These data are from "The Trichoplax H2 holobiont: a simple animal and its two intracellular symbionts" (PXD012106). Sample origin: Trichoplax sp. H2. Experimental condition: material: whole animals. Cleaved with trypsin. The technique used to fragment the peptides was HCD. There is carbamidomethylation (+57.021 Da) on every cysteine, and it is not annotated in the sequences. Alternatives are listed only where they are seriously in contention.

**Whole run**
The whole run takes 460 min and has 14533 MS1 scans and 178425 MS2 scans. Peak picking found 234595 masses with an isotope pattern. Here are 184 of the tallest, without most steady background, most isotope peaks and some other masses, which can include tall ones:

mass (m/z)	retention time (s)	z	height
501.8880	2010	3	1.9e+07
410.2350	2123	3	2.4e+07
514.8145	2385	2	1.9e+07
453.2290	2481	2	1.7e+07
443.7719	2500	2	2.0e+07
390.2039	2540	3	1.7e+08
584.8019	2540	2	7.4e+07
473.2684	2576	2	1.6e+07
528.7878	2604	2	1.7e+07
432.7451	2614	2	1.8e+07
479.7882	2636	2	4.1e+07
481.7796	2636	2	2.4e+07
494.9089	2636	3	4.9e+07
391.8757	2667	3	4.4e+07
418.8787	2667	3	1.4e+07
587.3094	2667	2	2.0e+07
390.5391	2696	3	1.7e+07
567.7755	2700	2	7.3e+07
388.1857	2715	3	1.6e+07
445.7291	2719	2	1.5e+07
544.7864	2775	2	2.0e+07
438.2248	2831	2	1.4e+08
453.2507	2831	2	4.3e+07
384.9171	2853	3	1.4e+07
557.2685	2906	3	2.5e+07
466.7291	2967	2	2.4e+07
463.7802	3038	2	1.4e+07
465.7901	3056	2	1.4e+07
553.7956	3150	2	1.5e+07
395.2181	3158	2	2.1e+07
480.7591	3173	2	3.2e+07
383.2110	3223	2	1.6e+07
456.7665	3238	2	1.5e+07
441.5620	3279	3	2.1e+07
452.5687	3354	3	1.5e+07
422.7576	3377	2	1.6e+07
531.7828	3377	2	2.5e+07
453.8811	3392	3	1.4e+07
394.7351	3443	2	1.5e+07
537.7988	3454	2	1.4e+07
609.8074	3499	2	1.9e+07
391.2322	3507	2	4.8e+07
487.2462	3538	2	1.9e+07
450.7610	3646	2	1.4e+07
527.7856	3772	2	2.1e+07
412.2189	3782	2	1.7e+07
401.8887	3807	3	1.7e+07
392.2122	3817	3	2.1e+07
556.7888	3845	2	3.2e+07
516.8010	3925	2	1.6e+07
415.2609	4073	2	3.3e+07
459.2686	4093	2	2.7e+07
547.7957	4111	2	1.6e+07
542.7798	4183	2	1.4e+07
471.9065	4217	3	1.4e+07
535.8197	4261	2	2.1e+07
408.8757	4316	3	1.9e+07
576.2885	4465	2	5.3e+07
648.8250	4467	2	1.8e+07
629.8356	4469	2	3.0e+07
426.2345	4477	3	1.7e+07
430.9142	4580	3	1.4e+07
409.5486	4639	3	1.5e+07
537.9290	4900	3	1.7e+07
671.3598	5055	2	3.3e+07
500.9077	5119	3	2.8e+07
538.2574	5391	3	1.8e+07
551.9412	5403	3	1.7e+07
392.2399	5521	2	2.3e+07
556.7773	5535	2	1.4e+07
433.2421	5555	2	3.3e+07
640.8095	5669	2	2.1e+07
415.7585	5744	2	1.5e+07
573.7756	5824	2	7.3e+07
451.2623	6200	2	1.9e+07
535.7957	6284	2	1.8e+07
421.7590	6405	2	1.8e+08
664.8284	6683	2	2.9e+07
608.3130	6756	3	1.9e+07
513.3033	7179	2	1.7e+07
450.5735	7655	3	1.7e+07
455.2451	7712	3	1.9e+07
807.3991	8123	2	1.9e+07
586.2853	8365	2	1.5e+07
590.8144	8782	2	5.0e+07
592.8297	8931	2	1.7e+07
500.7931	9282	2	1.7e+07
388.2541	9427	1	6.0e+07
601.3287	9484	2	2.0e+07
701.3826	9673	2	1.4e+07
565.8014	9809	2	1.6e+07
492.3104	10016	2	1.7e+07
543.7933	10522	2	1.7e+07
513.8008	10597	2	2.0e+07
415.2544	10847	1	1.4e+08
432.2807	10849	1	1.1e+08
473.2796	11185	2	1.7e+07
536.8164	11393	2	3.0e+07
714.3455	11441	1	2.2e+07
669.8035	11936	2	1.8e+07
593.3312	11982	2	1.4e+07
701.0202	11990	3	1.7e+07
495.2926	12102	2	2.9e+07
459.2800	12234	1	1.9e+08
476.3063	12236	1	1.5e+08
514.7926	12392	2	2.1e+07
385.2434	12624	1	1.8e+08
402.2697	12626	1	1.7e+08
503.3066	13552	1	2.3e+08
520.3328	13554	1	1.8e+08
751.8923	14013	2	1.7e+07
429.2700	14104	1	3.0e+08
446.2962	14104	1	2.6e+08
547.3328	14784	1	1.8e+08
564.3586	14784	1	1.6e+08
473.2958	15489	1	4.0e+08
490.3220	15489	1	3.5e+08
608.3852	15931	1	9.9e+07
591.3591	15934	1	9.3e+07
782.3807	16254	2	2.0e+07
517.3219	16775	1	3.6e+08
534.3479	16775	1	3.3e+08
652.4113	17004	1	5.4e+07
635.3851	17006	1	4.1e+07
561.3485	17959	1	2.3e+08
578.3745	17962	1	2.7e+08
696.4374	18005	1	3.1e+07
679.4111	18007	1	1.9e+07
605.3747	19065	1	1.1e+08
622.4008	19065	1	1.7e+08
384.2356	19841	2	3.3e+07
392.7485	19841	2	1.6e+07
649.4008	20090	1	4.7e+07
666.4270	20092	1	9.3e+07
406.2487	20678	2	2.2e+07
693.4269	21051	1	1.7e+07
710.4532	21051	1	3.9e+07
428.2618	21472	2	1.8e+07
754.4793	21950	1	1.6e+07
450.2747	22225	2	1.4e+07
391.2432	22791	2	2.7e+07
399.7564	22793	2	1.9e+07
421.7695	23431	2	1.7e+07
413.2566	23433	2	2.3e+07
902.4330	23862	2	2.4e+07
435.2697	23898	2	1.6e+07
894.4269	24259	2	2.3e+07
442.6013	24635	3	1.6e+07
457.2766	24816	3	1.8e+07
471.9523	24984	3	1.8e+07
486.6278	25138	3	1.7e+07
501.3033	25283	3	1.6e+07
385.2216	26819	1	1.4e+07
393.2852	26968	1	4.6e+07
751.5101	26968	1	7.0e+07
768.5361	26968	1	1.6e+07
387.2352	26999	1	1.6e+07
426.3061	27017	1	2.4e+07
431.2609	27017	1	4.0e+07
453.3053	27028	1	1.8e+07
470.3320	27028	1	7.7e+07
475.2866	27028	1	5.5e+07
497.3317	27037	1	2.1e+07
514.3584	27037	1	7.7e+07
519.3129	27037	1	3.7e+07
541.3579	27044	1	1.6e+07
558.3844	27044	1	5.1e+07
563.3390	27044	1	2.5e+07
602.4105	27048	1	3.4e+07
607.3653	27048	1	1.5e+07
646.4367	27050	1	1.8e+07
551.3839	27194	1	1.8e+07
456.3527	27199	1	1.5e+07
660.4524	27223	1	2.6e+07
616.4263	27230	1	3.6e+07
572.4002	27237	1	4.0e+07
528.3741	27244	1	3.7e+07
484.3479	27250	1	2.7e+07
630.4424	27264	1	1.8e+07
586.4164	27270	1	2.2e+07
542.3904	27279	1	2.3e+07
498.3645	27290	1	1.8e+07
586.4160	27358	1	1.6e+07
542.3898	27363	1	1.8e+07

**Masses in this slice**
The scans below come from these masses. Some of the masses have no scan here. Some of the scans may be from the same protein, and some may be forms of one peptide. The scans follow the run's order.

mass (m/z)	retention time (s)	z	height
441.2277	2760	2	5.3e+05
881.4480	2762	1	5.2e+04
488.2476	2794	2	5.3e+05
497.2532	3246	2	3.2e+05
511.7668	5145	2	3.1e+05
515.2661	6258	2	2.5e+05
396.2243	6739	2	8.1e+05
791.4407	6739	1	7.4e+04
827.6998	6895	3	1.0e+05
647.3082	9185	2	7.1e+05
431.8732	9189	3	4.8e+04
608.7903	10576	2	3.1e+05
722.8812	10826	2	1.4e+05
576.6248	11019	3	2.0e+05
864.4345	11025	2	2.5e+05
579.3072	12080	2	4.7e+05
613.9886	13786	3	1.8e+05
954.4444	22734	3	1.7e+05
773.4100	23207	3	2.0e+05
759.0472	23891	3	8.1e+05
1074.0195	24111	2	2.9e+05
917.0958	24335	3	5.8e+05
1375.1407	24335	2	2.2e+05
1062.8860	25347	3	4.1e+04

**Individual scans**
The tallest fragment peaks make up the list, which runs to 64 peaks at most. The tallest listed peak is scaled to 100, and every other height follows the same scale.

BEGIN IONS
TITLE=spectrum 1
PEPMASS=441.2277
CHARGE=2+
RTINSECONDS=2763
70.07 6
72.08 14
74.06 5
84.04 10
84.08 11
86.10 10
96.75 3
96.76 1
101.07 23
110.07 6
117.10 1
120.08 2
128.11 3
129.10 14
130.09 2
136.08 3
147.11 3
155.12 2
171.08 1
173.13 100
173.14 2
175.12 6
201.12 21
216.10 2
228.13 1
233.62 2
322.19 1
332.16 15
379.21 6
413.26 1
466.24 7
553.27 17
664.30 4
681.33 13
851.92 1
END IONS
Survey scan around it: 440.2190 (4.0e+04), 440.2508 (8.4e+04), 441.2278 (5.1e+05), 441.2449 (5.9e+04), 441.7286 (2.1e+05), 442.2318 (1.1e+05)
Likeliest peptide: TVQSSGFR
Estimated confidence: 0.99
Runners-up: none close
Source protein: ADP-ribosylation factor-like protein 3 (TRIADDRAFT_60721, B3S972, Trichoplax adhaerens)
Marked peaks: V immonium 72.08 | a1 74.06 | Q-NH3 immonium 84.04 | Q immonium 101.07 | F immonium 120.08 | a2 173.13 | y1 175.12 | b2 201.12 | int(QS) 216.10 | int(VQ) 228.13 | y4²⁺ 233.62 | y2 322.19 | y6-H2O²⁺ 332.16 | y3 379.21 | y4 466.24 | y5 553.27 | y6-NH3 664.30 | y6 681.33

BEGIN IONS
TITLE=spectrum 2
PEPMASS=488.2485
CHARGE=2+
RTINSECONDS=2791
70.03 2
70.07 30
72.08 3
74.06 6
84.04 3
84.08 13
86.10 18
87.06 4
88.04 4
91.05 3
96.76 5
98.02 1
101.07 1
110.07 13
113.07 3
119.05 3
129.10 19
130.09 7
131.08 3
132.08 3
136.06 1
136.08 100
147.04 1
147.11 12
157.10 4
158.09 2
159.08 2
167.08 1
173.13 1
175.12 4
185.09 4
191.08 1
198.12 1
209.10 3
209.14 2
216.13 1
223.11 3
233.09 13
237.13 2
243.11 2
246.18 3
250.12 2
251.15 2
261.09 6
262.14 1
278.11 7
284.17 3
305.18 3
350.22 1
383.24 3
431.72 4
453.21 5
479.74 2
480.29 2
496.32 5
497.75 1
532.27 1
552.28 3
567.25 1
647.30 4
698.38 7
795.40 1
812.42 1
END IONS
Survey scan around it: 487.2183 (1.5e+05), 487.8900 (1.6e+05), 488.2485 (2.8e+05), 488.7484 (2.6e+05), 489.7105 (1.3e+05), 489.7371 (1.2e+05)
Likeliest peptide: YNSDLHVK
Estimated confidence: 0.99
Runners-up: none close
Source protein: B30.2/SPRY domain-containing protein (TRIADDRAFT_61890, B3SC93, Trichoplax adhaerens)
Marked peaks: V immonium 72.08 | K-NH3 immonium 84.08 | L/I immonium 86.10 | N immonium 87.06 | D immonium 88.04 | H immonium 110.07 | y1-H2O 129.10 | y1-NH3 130.09 | Y immonium 136.08 | y1 147.11 | int(HV-CO) 209.14 | int(HV) 237.13 | y2 246.18 | a2 250.12 | int(LH) 251.15 | b2-NH3 261.09 | b2 278.11 | int(LHV) 350.22 | y3 383.24 | int(SDLH) 453.21 | p-NH3²⁺ 479.74 | y4 496.32 | y6 698.38 | y7-NH3 795.40 | y7 812.42

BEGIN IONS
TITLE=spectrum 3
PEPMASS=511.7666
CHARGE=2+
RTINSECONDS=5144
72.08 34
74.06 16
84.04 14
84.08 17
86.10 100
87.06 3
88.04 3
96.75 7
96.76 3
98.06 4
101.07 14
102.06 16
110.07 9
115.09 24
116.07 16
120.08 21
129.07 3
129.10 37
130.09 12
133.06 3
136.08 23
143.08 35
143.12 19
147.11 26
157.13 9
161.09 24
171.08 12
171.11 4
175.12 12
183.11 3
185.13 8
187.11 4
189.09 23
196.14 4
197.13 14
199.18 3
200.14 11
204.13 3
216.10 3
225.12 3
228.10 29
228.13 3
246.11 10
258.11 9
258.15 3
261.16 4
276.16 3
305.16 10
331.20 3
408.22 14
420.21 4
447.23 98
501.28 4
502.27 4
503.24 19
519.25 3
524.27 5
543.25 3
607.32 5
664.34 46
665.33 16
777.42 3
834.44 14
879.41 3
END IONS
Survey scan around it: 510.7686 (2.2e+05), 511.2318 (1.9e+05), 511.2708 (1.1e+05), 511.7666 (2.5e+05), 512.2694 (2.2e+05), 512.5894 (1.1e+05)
Likeliest peptide: STGIGAQFGGK
Estimated confidence: 0.99
Runners-up: none close
Source protein: fumarate hydratase (TRIADDRAFT_50429, B3S033, Trichoplax adhaerens)
Marked peaks: T immonium 74.06 | Q-NH3 immonium 84.04 | K-NH3 immonium 84.08 | L/I immonium 86.10 | Q immonium 101.07 | F immonium 120.08 | int(GA) 129.07 | y1-H2O 129.10 | y1-NH3 130.09 | int(GI-CO) 143.12 | y1 147.11 | a2 161.09 | b2-H2O 171.08 | int(GI) 171.11 | y2-NH3 187.11 | b2 189.09 | y2 204.13 | b3-H2O 228.10 | int(GIG) 228.13 | b3 246.11 | y3 261.16 | y4 408.22 | y5-NH3 519.25 | y6 607.32 | y7 664.34 | y8 777.42 | y9 834.44

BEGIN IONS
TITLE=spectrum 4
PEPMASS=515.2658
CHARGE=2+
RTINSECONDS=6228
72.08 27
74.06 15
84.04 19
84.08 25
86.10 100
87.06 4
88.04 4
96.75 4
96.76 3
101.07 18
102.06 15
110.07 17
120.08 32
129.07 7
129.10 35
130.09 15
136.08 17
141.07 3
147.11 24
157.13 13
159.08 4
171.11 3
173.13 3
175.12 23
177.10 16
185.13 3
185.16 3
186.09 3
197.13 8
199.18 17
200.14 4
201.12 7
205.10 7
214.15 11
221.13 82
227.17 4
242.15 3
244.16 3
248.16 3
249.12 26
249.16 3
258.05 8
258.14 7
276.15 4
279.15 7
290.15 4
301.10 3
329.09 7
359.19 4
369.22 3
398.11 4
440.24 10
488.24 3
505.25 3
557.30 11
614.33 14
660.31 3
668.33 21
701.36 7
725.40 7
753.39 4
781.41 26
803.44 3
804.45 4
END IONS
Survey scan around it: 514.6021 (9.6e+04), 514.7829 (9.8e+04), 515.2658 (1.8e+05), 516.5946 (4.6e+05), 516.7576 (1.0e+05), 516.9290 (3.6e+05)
Likeliest peptide: TFLYQETK
Estimated confidence: 0.99
Runners-up: none close
Source protein: fumarate hydratase (TRIADDRAFT_50429, B3S033, Trichoplax adhaerens)
Marked peaks: a1 74.06 | E-H2O immonium 84.04 | K-NH3 immonium 84.08 | L/I immonium 86.10 | Q immonium 101.07 | E immonium 102.06 | F immonium 120.08 | y1-H2O 129.10 | y1-NH3 130.09 | Y immonium 136.08 | y1 147.11 | a2 221.13 | y2 248.16 | b2 249.12 | y3-H2O 359.19 | y4-NH3 488.24 | y5 668.33 | y6 781.41

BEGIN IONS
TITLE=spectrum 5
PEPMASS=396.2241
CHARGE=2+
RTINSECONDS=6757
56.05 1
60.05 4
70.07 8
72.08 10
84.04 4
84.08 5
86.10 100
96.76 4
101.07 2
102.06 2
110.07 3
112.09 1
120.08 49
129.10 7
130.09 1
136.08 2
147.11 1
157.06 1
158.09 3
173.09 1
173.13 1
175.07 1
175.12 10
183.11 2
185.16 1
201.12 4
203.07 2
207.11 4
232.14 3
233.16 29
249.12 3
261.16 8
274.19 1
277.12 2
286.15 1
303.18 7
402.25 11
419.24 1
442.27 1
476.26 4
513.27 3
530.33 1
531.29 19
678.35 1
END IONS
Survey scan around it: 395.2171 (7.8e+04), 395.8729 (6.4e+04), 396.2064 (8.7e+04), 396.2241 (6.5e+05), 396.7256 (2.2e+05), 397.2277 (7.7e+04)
Likeliest peptide: LFEVAGR
Estimated confidence: 0.99
Runners-up: none close
Source protein: B30.2/SPRY domain-containing protein (TRIADDRAFT_61890, B3SC93, Trichoplax adhaerens)
Marked peaks: V immonium 72.08 | E-H2O immonium 84.04 | L/I immonium 86.10 | E immonium 102.06 | R-NH3 immonium 112.09 | F immonium 120.08 | y1-NH3 158.09 | y1 175.12 | y2 232.14 | a2 233.16 | int(FE-CO) 249.12 | b2 261.16 | int(FE) 277.12 | y3-NH3 286.15 | y3 303.18 | y4 402.25 | y5-H2O 513.27 | y5 531.29 | y6 678.35

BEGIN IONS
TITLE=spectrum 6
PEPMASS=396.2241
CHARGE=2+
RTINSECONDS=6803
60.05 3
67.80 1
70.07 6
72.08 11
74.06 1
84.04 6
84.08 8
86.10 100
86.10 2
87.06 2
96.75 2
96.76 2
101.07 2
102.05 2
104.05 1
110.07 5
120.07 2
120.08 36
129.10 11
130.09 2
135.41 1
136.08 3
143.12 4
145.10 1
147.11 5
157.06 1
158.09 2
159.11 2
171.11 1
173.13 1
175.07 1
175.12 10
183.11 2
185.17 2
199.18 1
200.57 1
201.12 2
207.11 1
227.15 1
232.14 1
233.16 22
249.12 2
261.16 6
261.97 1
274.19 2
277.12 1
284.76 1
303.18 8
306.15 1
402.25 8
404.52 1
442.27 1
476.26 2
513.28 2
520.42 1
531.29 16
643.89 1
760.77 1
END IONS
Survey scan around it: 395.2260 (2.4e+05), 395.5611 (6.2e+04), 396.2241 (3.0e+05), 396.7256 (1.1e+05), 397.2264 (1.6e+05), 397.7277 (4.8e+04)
The same precursor as scan 5. Shared peaks include that scan's b2, y1, y2, y3, y4 and y5.
Likeliest peptide: LFEVAGR
Estimated confidence: 0.98
Runners-up: none close
Source protein: B30.2/SPRY domain-containing protein (TRIADDRAFT_61890, B3SC93, Trichoplax adhaerens)
Marked peaks: V immonium 72.08 | E-H2O immonium 84.04 | L/I immonium 86.10 | E immonium 102.05 | F immonium 120.08 | int(VA-CO) 143.12 | y1-NH3 158.09 | int(VA) 171.11 | y1 175.12 | y2 232.14 | a2 233.16 | int(FE-CO) 249.12 | b2 261.16 | int(FE) 277.12 | y3 303.18 | y4 402.25 | y5-H2O 513.28 | y5 531.29

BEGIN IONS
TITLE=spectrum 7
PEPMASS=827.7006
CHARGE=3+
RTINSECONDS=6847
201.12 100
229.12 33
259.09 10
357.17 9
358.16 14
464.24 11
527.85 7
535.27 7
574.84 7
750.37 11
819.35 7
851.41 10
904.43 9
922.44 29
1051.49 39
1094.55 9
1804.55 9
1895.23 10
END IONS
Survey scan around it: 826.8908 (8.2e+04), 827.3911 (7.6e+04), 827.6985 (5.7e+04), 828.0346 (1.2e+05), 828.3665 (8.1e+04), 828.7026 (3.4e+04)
Likeliest peptide: DIEESDSNNAQQVEATSQATSEK
Estimated confidence: 0.90
Runners-up: none close
Source protein: B30.2/SPRY domain-containing protein (TRIADDRAFT_61890, B3SC93, Trichoplax adhaerens)
Marked peaks: a2 201.12 | b2 229.12 | int(EE) 259.09 | int(QVE) 357.17 | b3 358.16 | y4 464.24 | y5 535.27 | y7 750.37 | y8 851.41 | y9-H2O 904.43 | y9 922.44 | y10 1051.49

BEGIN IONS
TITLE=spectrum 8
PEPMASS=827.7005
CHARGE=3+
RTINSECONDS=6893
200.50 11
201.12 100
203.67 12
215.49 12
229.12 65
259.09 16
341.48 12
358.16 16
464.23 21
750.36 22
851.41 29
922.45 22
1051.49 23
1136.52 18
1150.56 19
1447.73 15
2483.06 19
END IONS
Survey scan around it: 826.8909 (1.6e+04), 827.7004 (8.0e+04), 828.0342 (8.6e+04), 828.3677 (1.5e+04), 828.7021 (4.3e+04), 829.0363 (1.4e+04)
The same precursor as scan 7. Recurring here: scan 7's b2, b3, y4, y7, y8, y9 and y10.
Likeliest peptide: DIEESDSNNAQQVEATSQATSEK
Estimated confidence: 0.90
Runners-up: none close
Source protein: B30.2/SPRY domain-containing protein (TRIADDRAFT_61890, B3SC93, Trichoplax adhaerens)
Marked peaks: a2 201.12 | b2 229.12 | int(EE) 259.09 | b3 358.16 | y4 464.23 | y7 750.36 | y8 851.41 | y9 922.45 | y10 1051.49 | y11 1150.56

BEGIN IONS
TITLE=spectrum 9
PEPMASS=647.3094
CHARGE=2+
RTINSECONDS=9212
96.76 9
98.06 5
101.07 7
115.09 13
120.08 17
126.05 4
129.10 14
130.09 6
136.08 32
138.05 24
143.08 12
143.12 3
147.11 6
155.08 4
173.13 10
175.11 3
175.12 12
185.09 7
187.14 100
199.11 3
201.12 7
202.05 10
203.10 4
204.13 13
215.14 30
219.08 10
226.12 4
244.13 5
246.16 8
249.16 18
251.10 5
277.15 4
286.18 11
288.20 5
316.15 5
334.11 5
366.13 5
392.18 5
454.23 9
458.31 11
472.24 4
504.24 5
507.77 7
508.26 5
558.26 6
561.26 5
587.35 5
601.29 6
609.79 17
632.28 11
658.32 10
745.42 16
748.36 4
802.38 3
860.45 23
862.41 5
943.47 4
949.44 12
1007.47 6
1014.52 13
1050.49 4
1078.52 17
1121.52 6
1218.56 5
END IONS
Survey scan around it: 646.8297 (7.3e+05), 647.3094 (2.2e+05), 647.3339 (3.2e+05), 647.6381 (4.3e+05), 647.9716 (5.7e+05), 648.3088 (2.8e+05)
Likeliest peptide: AATTSNFFSYGK
Estimated confidence: 0.99
Runners-up: none close
Source protein: B30.2/SPRY domain-containing protein (TRIADDRAFT_61890, B3SC93, Trichoplax adhaerens)
Marked peaks: a2 115.09 | F immonium 120.08 | y1-H2O 129.10 | y1-NH3 130.09 | Y immonium 136.08 | b2 143.08 | y1 147.11 | y2 204.13 | b3-H2O 226.12 | b3 244.13 | y4 454.23 | y6 748.36 | y7 862.41 | y8 949.44 | y9 1050.49

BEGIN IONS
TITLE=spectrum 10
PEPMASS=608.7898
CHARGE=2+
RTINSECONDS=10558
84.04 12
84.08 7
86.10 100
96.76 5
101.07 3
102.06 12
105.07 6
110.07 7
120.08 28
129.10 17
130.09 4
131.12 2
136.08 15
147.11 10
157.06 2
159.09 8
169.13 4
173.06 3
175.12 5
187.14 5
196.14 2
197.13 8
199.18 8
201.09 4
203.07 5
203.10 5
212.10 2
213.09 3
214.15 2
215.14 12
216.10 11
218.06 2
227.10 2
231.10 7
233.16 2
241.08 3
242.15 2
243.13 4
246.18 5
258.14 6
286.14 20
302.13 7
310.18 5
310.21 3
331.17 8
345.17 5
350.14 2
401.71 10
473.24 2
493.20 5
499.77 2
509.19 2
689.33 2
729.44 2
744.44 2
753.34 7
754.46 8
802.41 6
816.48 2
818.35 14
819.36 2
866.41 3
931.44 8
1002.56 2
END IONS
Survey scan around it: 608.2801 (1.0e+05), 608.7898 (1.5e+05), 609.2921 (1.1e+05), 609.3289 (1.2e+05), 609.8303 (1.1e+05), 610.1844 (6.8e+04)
Likeliest peptide: DGLITEDYYK
Estimated confidence: 0.99
Runners-up: none close
Source protein: B30.2/SPRY domain-containing protein (TRIADDRAFT_61890, B3SC93, Trichoplax adhaerens)
Marked peaks: E-H2O immonium 84.04 | K-NH3 immonium 84.08 | L/I immonium 86.10 | E immonium 102.06 | y1-H2O 129.10 | y1-NH3 130.09 | Y immonium 136.08 | y1 147.11 | b2 173.06 | a3 258.14 | b3 286.14 | y2 310.18 | y3 473.24 | int(TEDY) 509.19 | y6 818.35 | y7 931.44

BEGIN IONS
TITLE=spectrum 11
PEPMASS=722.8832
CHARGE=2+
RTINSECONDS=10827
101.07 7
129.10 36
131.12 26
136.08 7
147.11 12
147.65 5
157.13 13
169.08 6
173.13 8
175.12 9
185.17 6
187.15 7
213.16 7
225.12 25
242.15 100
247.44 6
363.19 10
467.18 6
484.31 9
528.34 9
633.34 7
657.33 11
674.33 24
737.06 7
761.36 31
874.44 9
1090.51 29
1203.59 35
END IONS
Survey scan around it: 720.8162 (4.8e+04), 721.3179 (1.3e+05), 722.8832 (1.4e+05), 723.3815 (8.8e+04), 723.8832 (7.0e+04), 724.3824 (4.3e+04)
Likeliest peptide: LQISEISPDVSEK
Estimated confidence: 0.95
Runners-up: none close
Source protein: Translation initiation factor eIF2B subunit delta (TRIADDRAFT_31911, B3SA52, Trichoplax adhaerens)
Marked peaks: y1-H2O 129.10 | y1 147.11 | b2-NH3 225.12 | b2 242.15 | y3 363.19 | y12-H2O²⁺ 657.33 | y6 674.33 | y7 761.36 | y8 874.44 | y10 1090.51 | y11 1203.59

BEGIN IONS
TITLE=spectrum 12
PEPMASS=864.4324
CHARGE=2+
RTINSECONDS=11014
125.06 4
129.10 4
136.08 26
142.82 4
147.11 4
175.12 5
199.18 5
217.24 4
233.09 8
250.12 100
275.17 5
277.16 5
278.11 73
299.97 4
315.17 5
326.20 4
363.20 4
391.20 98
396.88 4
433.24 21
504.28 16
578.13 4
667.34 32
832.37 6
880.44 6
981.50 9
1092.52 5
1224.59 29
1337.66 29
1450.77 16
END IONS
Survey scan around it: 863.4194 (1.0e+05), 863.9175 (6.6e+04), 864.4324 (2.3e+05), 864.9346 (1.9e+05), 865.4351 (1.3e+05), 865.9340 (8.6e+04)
Likeliest peptide: NYILDQTNVYASAQK
Estimated confidence: 0.99
Runners-up: none close
Source protein: B30.2/SPRY domain-containing protein (TRIADDRAFT_61890, B3SC93, Trichoplax adhaerens)
Marked peaks: y1-H2O 129.10 | Y immonium 136.08 | y1 147.11 | a2 250.12 | y2 275.17 | int(YI) 277.16 | b2 278.11 | a3 363.20 | b3 391.20 | y4 433.24 | b4 504.28 | y6 667.34 | y8 880.44 | y9 981.50 | y10-NH3 1092.52 | b10 1224.59 | y12 1337.66 | y13 1450.77

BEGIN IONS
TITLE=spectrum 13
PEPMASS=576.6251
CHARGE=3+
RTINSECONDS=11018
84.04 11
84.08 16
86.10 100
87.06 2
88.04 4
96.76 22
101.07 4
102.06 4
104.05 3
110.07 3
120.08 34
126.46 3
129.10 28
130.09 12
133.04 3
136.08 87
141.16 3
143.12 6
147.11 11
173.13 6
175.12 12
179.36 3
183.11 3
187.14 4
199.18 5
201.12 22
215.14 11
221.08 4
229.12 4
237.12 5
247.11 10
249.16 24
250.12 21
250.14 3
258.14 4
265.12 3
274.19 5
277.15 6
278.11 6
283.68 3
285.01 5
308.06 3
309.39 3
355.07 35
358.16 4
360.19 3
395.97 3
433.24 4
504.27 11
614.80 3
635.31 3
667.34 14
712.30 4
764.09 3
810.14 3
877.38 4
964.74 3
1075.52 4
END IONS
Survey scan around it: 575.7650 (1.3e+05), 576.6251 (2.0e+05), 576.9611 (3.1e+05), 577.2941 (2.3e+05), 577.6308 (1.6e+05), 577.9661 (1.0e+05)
The same neutral mass as scan 12, at another charge and at about the same time. Shared peaks include scan 12's b2, b4, y1, y4 and y6.
Likeliest peptide: NYILDQTNVYASAQK
Estimated confidence: 0.90
Runners-up: none close
Source protein: B30.2/SPRY domain-containing protein (TRIADDRAFT_61890, B3SC93, Trichoplax adhaerens)
Marked peaks: Q-NH3 immonium 84.04 | K-NH3 immonium 84.08 | L/I immonium 86.10 | a1 87.06 | D immonium 88.04 | Q immonium 101.07 | y1-H2O 129.10 | y1-NH3 130.09 | Y immonium 136.08 | y1 147.11 | int(LD-CO) 201.12 | int(LD) 229.12 | int(YI-CO) 249.16 | a2 250.12 | y2-NH3 258.14 | int(YI) 277.15 | b2 278.11 | y4 433.24 | b4 504.27 | y6 667.34

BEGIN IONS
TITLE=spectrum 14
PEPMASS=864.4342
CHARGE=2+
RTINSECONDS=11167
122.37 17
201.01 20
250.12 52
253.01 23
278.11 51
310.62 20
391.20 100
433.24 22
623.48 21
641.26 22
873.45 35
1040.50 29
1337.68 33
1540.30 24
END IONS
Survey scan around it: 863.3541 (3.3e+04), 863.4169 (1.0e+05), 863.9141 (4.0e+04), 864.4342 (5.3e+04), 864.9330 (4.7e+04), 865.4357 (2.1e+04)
The same precursor as scan 12, but 3 min later. Recurring here: that scan's b2, b3, y4 and y12.
Likeliest peptide: NYILDQTNVYASAQK
Estimated confidence: 0.60
Runners-up: none close
Source protein: B30.2/SPRY domain-containing protein (TRIADDRAFT_61890, B3SC93, Trichoplax adhaerens), if the peptide is right
Marked peaks: a2 250.12 | b2 278.11 | b3 391.20 | y4 433.24 | y12 1337.68

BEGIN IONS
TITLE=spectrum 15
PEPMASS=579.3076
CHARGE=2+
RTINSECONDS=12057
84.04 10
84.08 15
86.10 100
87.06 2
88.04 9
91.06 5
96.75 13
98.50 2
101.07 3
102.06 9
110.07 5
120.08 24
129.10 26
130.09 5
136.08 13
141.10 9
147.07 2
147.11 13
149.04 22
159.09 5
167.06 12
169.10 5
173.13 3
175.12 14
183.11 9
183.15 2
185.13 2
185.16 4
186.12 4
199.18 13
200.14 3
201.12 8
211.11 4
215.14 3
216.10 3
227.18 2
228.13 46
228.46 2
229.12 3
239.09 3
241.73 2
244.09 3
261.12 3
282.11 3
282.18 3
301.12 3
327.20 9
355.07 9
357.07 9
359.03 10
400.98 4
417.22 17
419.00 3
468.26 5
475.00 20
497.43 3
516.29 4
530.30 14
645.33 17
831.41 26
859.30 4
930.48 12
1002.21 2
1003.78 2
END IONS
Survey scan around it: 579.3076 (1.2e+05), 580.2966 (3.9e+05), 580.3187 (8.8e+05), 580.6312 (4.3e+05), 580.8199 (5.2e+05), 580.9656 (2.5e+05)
Likeliest peptide: LNVWDIGGQR
Estimated confidence: 0.99
Runners-up: none close
Source protein: ADP-ribosylation factor-like protein 3 (TRIADDRAFT_60721, B3S972, Trichoplax adhaerens)
Marked peaks: Q-NH3 immonium 84.04 | L/I immonium 86.10 | N immonium 87.06 | D immonium 88.04 | Q immonium 101.07 | W immonium 159.09 | y1 175.12 | a2 200.14 | int(DI-CO) 201.12 | b2-NH3 211.11 | b2 228.13 | int(DI) 229.12 | b3 327.20 | y4 417.22 | y5 530.30 | y6 645.33 | y7 831.41 | y8 930.48

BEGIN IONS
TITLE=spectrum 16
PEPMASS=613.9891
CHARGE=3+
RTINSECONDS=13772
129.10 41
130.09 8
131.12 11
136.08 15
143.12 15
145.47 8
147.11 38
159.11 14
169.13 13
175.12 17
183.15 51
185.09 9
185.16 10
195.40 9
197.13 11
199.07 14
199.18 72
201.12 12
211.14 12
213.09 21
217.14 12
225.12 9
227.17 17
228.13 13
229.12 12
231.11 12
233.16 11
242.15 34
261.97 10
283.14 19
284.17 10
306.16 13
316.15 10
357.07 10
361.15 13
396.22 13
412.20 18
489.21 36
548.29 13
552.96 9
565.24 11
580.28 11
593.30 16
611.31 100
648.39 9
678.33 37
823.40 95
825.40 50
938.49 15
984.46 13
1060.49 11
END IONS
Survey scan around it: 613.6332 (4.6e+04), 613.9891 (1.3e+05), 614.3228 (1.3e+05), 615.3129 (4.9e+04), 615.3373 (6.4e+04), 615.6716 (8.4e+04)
Likeliest peptide: ILQFSSVELPDPETHK
Estimated confidence: 0.90
Runners-up: none close
Source protein: B30.2/SPRY domain-containing protein (TRIADDRAFT_61890, B3SC93, Trichoplax adhaerens)
Marked peaks: y1-H2O 129.10 | y1-NH3 130.09 | y1 147.11 | a2 199.18 | b2 227.17 | y2 284.17 | y5²⁺ 306.16 | int(SVE) 316.15 | y7²⁺ 412.20 | y5-H2O 593.30 | y5 611.31 | y7 823.40

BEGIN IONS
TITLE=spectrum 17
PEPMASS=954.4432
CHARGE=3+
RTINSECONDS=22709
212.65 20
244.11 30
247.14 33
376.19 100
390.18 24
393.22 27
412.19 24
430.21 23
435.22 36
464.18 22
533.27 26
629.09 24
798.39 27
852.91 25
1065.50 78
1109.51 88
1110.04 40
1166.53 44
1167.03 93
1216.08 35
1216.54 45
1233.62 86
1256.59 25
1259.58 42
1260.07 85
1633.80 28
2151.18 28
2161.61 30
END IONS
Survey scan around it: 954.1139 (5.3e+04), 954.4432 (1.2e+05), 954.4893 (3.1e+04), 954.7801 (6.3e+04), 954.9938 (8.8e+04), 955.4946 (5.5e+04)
Likeliest peptide: VGWSVDSPYFQLGEDKYSYGFGSSGK selected as M+1
Estimated confidence: 0.60
Runners-up: none close
Source protein: B30.2/SPRY domain-containing protein (TRIADDRAFT_61890, B3SC93, Trichoplax adhaerens), if the peptide is right
Marked peaks: b4-H2O 412.19 | b4 430.21 | y5 435.22 | y16-H2O²⁺ 852.91 | y19²⁺ 1065.50 | y21²⁺ 1166.53 | y21²⁺+i 1167.03 | y22²⁺ 1216.08 | y23²⁺ 1259.58 | y23²⁺+i 1260.07

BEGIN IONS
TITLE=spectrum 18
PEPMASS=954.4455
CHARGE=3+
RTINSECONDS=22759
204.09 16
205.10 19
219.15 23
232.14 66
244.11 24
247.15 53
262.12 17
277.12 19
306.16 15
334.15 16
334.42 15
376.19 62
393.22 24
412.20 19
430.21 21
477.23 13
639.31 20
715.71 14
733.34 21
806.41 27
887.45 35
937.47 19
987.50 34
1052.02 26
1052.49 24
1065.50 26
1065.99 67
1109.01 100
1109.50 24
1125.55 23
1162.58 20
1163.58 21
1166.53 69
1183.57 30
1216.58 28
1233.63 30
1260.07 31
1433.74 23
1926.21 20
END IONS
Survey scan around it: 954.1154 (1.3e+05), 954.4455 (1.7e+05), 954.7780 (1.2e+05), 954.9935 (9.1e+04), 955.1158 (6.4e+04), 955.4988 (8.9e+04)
Likeliest peptide: VGWSVDSPYFQLGEDKYSYGFGSSGK selected as M+1
Estimated confidence: 0.60
Runners-up: none close
Source protein: B30.2/SPRY domain-containing protein (TRIADDRAFT_61890, B3SC93, Trichoplax adhaerens), if the peptide is right
Marked peaks: int(GFG) 262.12 | b4-H2O 412.20 | b4 430.21 | y7 639.31 | y19²⁺ 1065.50 | y20²⁺ 1109.01 | y21²⁺ 1166.53

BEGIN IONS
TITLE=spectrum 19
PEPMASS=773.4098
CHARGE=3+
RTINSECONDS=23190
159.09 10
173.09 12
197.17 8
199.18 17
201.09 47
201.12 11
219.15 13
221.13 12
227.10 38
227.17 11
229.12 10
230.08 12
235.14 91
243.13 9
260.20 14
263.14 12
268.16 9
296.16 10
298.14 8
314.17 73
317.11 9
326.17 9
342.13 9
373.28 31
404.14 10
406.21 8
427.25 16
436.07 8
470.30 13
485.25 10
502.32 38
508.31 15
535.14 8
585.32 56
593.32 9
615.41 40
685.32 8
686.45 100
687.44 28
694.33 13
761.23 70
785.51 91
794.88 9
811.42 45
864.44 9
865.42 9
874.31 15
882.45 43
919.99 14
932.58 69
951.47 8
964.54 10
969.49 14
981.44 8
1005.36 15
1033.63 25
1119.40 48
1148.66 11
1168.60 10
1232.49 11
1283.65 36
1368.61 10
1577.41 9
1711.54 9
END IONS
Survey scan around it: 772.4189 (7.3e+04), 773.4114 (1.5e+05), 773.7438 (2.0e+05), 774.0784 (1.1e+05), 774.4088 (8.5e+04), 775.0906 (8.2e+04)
Likeliest peptide: KILDDPEASSNDTFVALELLK
Estimated confidence: 0.99
Runners-up: none close
Source protein: fumarate hydratase (TRIADDRAFT_50429, B3S033, Trichoplax adhaerens)
Marked peaks: int(EA-CO) 173.09 | int(IL-CO) 199.18 | int(EA) 201.09 | int(LD-CO) 201.12 | int(PE) 227.10 | int(IL) 227.17 | int(LD) 229.12 | int(ND) 230.08 | int(LE) 243.13 | y2 260.20 | int(ALE-H2O) 296.16 | int(PEA) 298.14 | int(ALE) 314.17 | int(SND) 317.11 | int(DPE) 342.13 | y3 373.28 | int(SSND) 404.14 | b7²⁺ 406.21 | int(ALEL) 427.25 | b4 470.30 | b9²⁺ 485.25 | y4 502.32 | y9-H2O²⁺ 508.31 | b5 585.32 | y5 615.41 | b13-NH3²⁺ 685.32 | y6 686.45 | y7 785.51 | b7 811.42 | b8-H2O 864.44 | b8-NH3 865.42 | b8 882.45 | y8 932.58 | b9-H2O 951.47 | b9 969.49 | y9 1033.63 | y10 1148.66 | b13-H2O 1368.61

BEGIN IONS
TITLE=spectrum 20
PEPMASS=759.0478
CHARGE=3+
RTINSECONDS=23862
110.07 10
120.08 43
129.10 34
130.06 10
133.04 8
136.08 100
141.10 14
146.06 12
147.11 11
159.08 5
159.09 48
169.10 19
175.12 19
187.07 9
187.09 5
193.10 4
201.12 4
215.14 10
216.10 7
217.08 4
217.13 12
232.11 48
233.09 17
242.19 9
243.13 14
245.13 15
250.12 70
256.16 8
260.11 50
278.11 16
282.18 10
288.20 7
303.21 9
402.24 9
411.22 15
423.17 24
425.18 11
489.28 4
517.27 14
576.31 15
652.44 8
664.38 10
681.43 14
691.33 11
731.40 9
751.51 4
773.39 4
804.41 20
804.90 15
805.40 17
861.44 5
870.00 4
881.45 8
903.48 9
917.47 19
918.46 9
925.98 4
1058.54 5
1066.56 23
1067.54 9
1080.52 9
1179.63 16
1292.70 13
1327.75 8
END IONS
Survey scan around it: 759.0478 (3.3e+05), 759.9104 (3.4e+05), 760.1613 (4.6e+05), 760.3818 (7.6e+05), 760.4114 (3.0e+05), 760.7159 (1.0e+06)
Likeliest peptide: NYFENTDVLIYVIDSADRK
Estimated confidence: 0.99
Runners-up: none close
Source protein: ADP-ribosylation factor-like protein 3 (TRIADDRAFT_60721, B3S972, Trichoplax adhaerens)
Marked peaks: F immonium 120.08 | y1-H2O 129.10 | Y immonium 136.08 | y1 147.11 | int(AD) 187.07 | int(NT) 216.10 | int(TD) 217.08 | a2 250.12 | b2-H2O 260.11 | b2 278.11 | y2 303.21 | b3 425.18 | y4 489.28 | y5 576.31 | y6 691.33 | y7 804.41 | y15²⁺ 861.44 | y8 903.48 | y16-NH3²⁺ 917.47 | y16²⁺ 925.98 | y9 1066.56 | y10 1179.63 | y11 1292.70

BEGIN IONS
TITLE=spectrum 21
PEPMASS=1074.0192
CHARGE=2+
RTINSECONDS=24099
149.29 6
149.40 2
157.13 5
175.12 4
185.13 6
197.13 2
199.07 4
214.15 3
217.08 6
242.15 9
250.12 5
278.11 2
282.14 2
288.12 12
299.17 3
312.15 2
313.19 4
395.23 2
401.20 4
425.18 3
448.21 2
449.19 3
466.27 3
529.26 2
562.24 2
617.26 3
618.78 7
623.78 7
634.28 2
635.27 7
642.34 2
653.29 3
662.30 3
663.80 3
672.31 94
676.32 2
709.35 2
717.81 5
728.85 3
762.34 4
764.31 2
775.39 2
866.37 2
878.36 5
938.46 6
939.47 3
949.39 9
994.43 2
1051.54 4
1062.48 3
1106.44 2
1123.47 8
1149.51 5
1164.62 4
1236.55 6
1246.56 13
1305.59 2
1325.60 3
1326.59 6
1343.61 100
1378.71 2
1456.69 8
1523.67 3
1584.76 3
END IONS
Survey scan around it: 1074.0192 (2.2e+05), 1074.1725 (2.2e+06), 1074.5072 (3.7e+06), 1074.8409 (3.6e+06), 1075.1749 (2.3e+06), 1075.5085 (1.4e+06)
Against scan 20, this peptide measures about 128.10 Da lighter. The peaks in common include scan 20's b2 and b3. Shifted by that mass: scan 20's y2 to 175.12 (y1 here), y5 to 448.21 (y4 here), y7 to 676.32 (y6 here), y8 to 775.39 (y7 here), y9 to 938.46 (y8 here).
Likeliest peptide: NYFENTDVLIYVIDSADR
Estimated confidence: 0.90
Runners-up: none close
Source protein: ADP-ribosylation factor-like protein 3 (TRIADDRAFT_60721, B3S972, Trichoplax adhaerens)
Marked peaks: y1 175.12 | a2 250.12 | b2 278.11 | b3 425.18 | y4 448.21 | y6 676.32 | y7 775.39 | y8 938.46 | y9 1051.54 | y10 1164.62 | y12 1378.71

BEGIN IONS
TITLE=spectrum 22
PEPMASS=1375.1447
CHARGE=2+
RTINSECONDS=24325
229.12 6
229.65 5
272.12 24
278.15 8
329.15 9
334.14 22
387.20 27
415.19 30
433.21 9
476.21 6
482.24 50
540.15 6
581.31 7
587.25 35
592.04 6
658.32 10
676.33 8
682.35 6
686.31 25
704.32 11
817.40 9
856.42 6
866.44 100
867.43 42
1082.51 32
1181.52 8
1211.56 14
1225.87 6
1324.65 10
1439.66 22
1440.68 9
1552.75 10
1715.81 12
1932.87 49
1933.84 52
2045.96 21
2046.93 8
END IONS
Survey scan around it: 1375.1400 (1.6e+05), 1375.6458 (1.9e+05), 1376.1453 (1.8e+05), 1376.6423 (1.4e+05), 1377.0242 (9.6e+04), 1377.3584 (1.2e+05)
Likeliest peptide: EFGVGDVIGCYLDLESEPSTVGFMK
Estimated confidence: 0.99
Runners-up: none close
Source protein: B30.2/SPRY domain-containing protein (TRIADDRAFT_61890, B3SC93, Trichoplax adhaerens)
Marked peaks: int(LD) 229.12 | int(VGD) 272.12 | y2 278.15 | int(GVGD) 329.15 | b3 334.14 | b4-H2O 415.19 | b4 433.21 | y4 482.24 | y5 581.31 | b6-H2O 587.25 | a7 676.33 | y6 682.35 | b7-H2O 686.31 | b7 704.32 | b8 817.40 | b9-H2O 856.42 | y8 866.44 | y10 1082.51 | y11 1211.56 | y12 1324.65 | y13 1439.66 | y14 1552.75 | y15 1715.81 | y17 1932.87 | y18 2045.96

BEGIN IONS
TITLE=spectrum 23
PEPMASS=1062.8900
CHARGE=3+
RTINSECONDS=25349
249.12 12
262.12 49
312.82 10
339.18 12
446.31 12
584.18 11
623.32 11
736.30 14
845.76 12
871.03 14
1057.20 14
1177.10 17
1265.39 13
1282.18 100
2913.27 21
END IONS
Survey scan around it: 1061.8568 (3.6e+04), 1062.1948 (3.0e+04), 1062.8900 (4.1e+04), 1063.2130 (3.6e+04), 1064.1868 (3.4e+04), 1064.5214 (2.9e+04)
Likeliest peptide: FNFTLPIVGDIFEAVEYVEEREEIAKK selected as M+1
Estimated confidence: 0.60
Runners-up: none close
Source protein: B30.2/SPRY domain-containing protein (TRIADDRAFT_61890, B3SC93, Trichoplax adhaerens), if the peptide is right
Marked peaks: int(FT) 249.12 | b2 262.12 | b5 623.32 | y20²⁺ 1177.10 | y22²⁺ 1282.18

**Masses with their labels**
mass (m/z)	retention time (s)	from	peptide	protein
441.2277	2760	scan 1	TVQSSGFR	ADP-ribosylation factor-like protein 3 (B3S972)
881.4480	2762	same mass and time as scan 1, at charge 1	TVQSSGFR	ADP-ribosylation factor-like protein 3 (B3S972)
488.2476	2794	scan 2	YNSDLHVK	B30.2/SPRY domain-containing protein (B3SC93)
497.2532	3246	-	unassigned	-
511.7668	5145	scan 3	STGIGAQFGGK	fumarate hydratase (B3S033)
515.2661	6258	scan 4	TFLYQETK	fumarate hydratase (B3S033)
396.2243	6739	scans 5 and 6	LFEVAGR	B30.2/SPRY domain-containing protein (B3SC93)
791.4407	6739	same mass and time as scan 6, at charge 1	LFEVAGR	B30.2/SPRY domain-containing protein (B3SC93)
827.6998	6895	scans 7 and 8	DIEESDSNNAQQVEATSQATSEK	B30.2/SPRY domain-containing protein (B3SC93)
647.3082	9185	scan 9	AATTSNFFSYGK	B30.2/SPRY domain-containing protein (B3SC93)
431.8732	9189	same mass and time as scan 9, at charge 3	AATTSNFFSYGK	B30.2/SPRY domain-containing protein (B3SC93)
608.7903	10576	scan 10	DGLITEDYYK	B30.2/SPRY domain-containing protein (B3SC93)
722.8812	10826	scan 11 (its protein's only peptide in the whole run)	LQISEISPDVSEK	Translation initiation factor eIF2B subunit delta (B3SA52) (rests on one peptide)
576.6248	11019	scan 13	NYILDQTNVYASAQK	B30.2/SPRY domain-containing protein (B3SC93)
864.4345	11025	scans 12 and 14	NYILDQTNVYASAQK	B30.2/SPRY domain-containing protein (B3SC93)
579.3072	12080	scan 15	LNVWDIGGQR	ADP-ribosylation factor-like protein 3 (B3S972)
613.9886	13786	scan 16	ILQFSSVELPDPETHK	B30.2/SPRY domain-containing protein (B3SC93)
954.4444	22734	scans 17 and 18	VGWSVDSPYFQLGEDKYSYGFGSSGK selected as M+1 (uncertain)	B30.2/SPRY domain-containing protein (B3SC93), if the peptide is right
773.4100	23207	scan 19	KILDDPEASSNDTFVALELLK	fumarate hydratase (B3S033)
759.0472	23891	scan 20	NYFENTDVLIYVIDSADRK	ADP-ribosylation factor-like protein 3 (B3S972)
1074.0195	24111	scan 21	NYFENTDVLIYVIDSADR	ADP-ribosylation factor-like protein 3 (B3S972)
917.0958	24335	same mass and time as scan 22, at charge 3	EFGVGDVIGCYLDLESEPSTVGFMK	B30.2/SPRY domain-containing protein (B3SC93)
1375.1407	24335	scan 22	EFGVGDVIGCYLDLESEPSTVGFMK	B30.2/SPRY domain-containing protein (B3SC93)
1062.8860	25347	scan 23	FNFTLPIVGDIFEAVEYVEEREEIAKK selected as M+1 (uncertain)	B30.2/SPRY domain-containing protein (B3SC93), if the peptide is right

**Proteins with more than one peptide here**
- Scans 1, 15, 20 and 21: 4 peptides of ADP-ribosylation factor-like protein 3 (TRIADDRAFT_60721, B3S972, Trichoplax adhaerens). These scans cover residues 46-63 and 71-89 of its 213 residues.
- Scans 2, 5, 6, 7, 8, 9, 10, 12, 13, 16 and 22: 8 peptides of B30.2/SPRY domain-containing protein (TRIADDRAFT_61890, B3SC93, Trichoplax adhaerens). These scans cover residues 153-175, 293-300, 304-313, 340-355, 386-422, 565-571 and 575-589 of its 906 residues. Scans 14, 17, 18 and 23 may belong here too.
- Scans 3, 4 and 19: 3 peptides of fumarate hydratase (TRIADDRAFT_50429, B3S033, Trichoplax adhaerens). These scans cover residues 62-82, 183-190 and 272-282 of its 530 residues.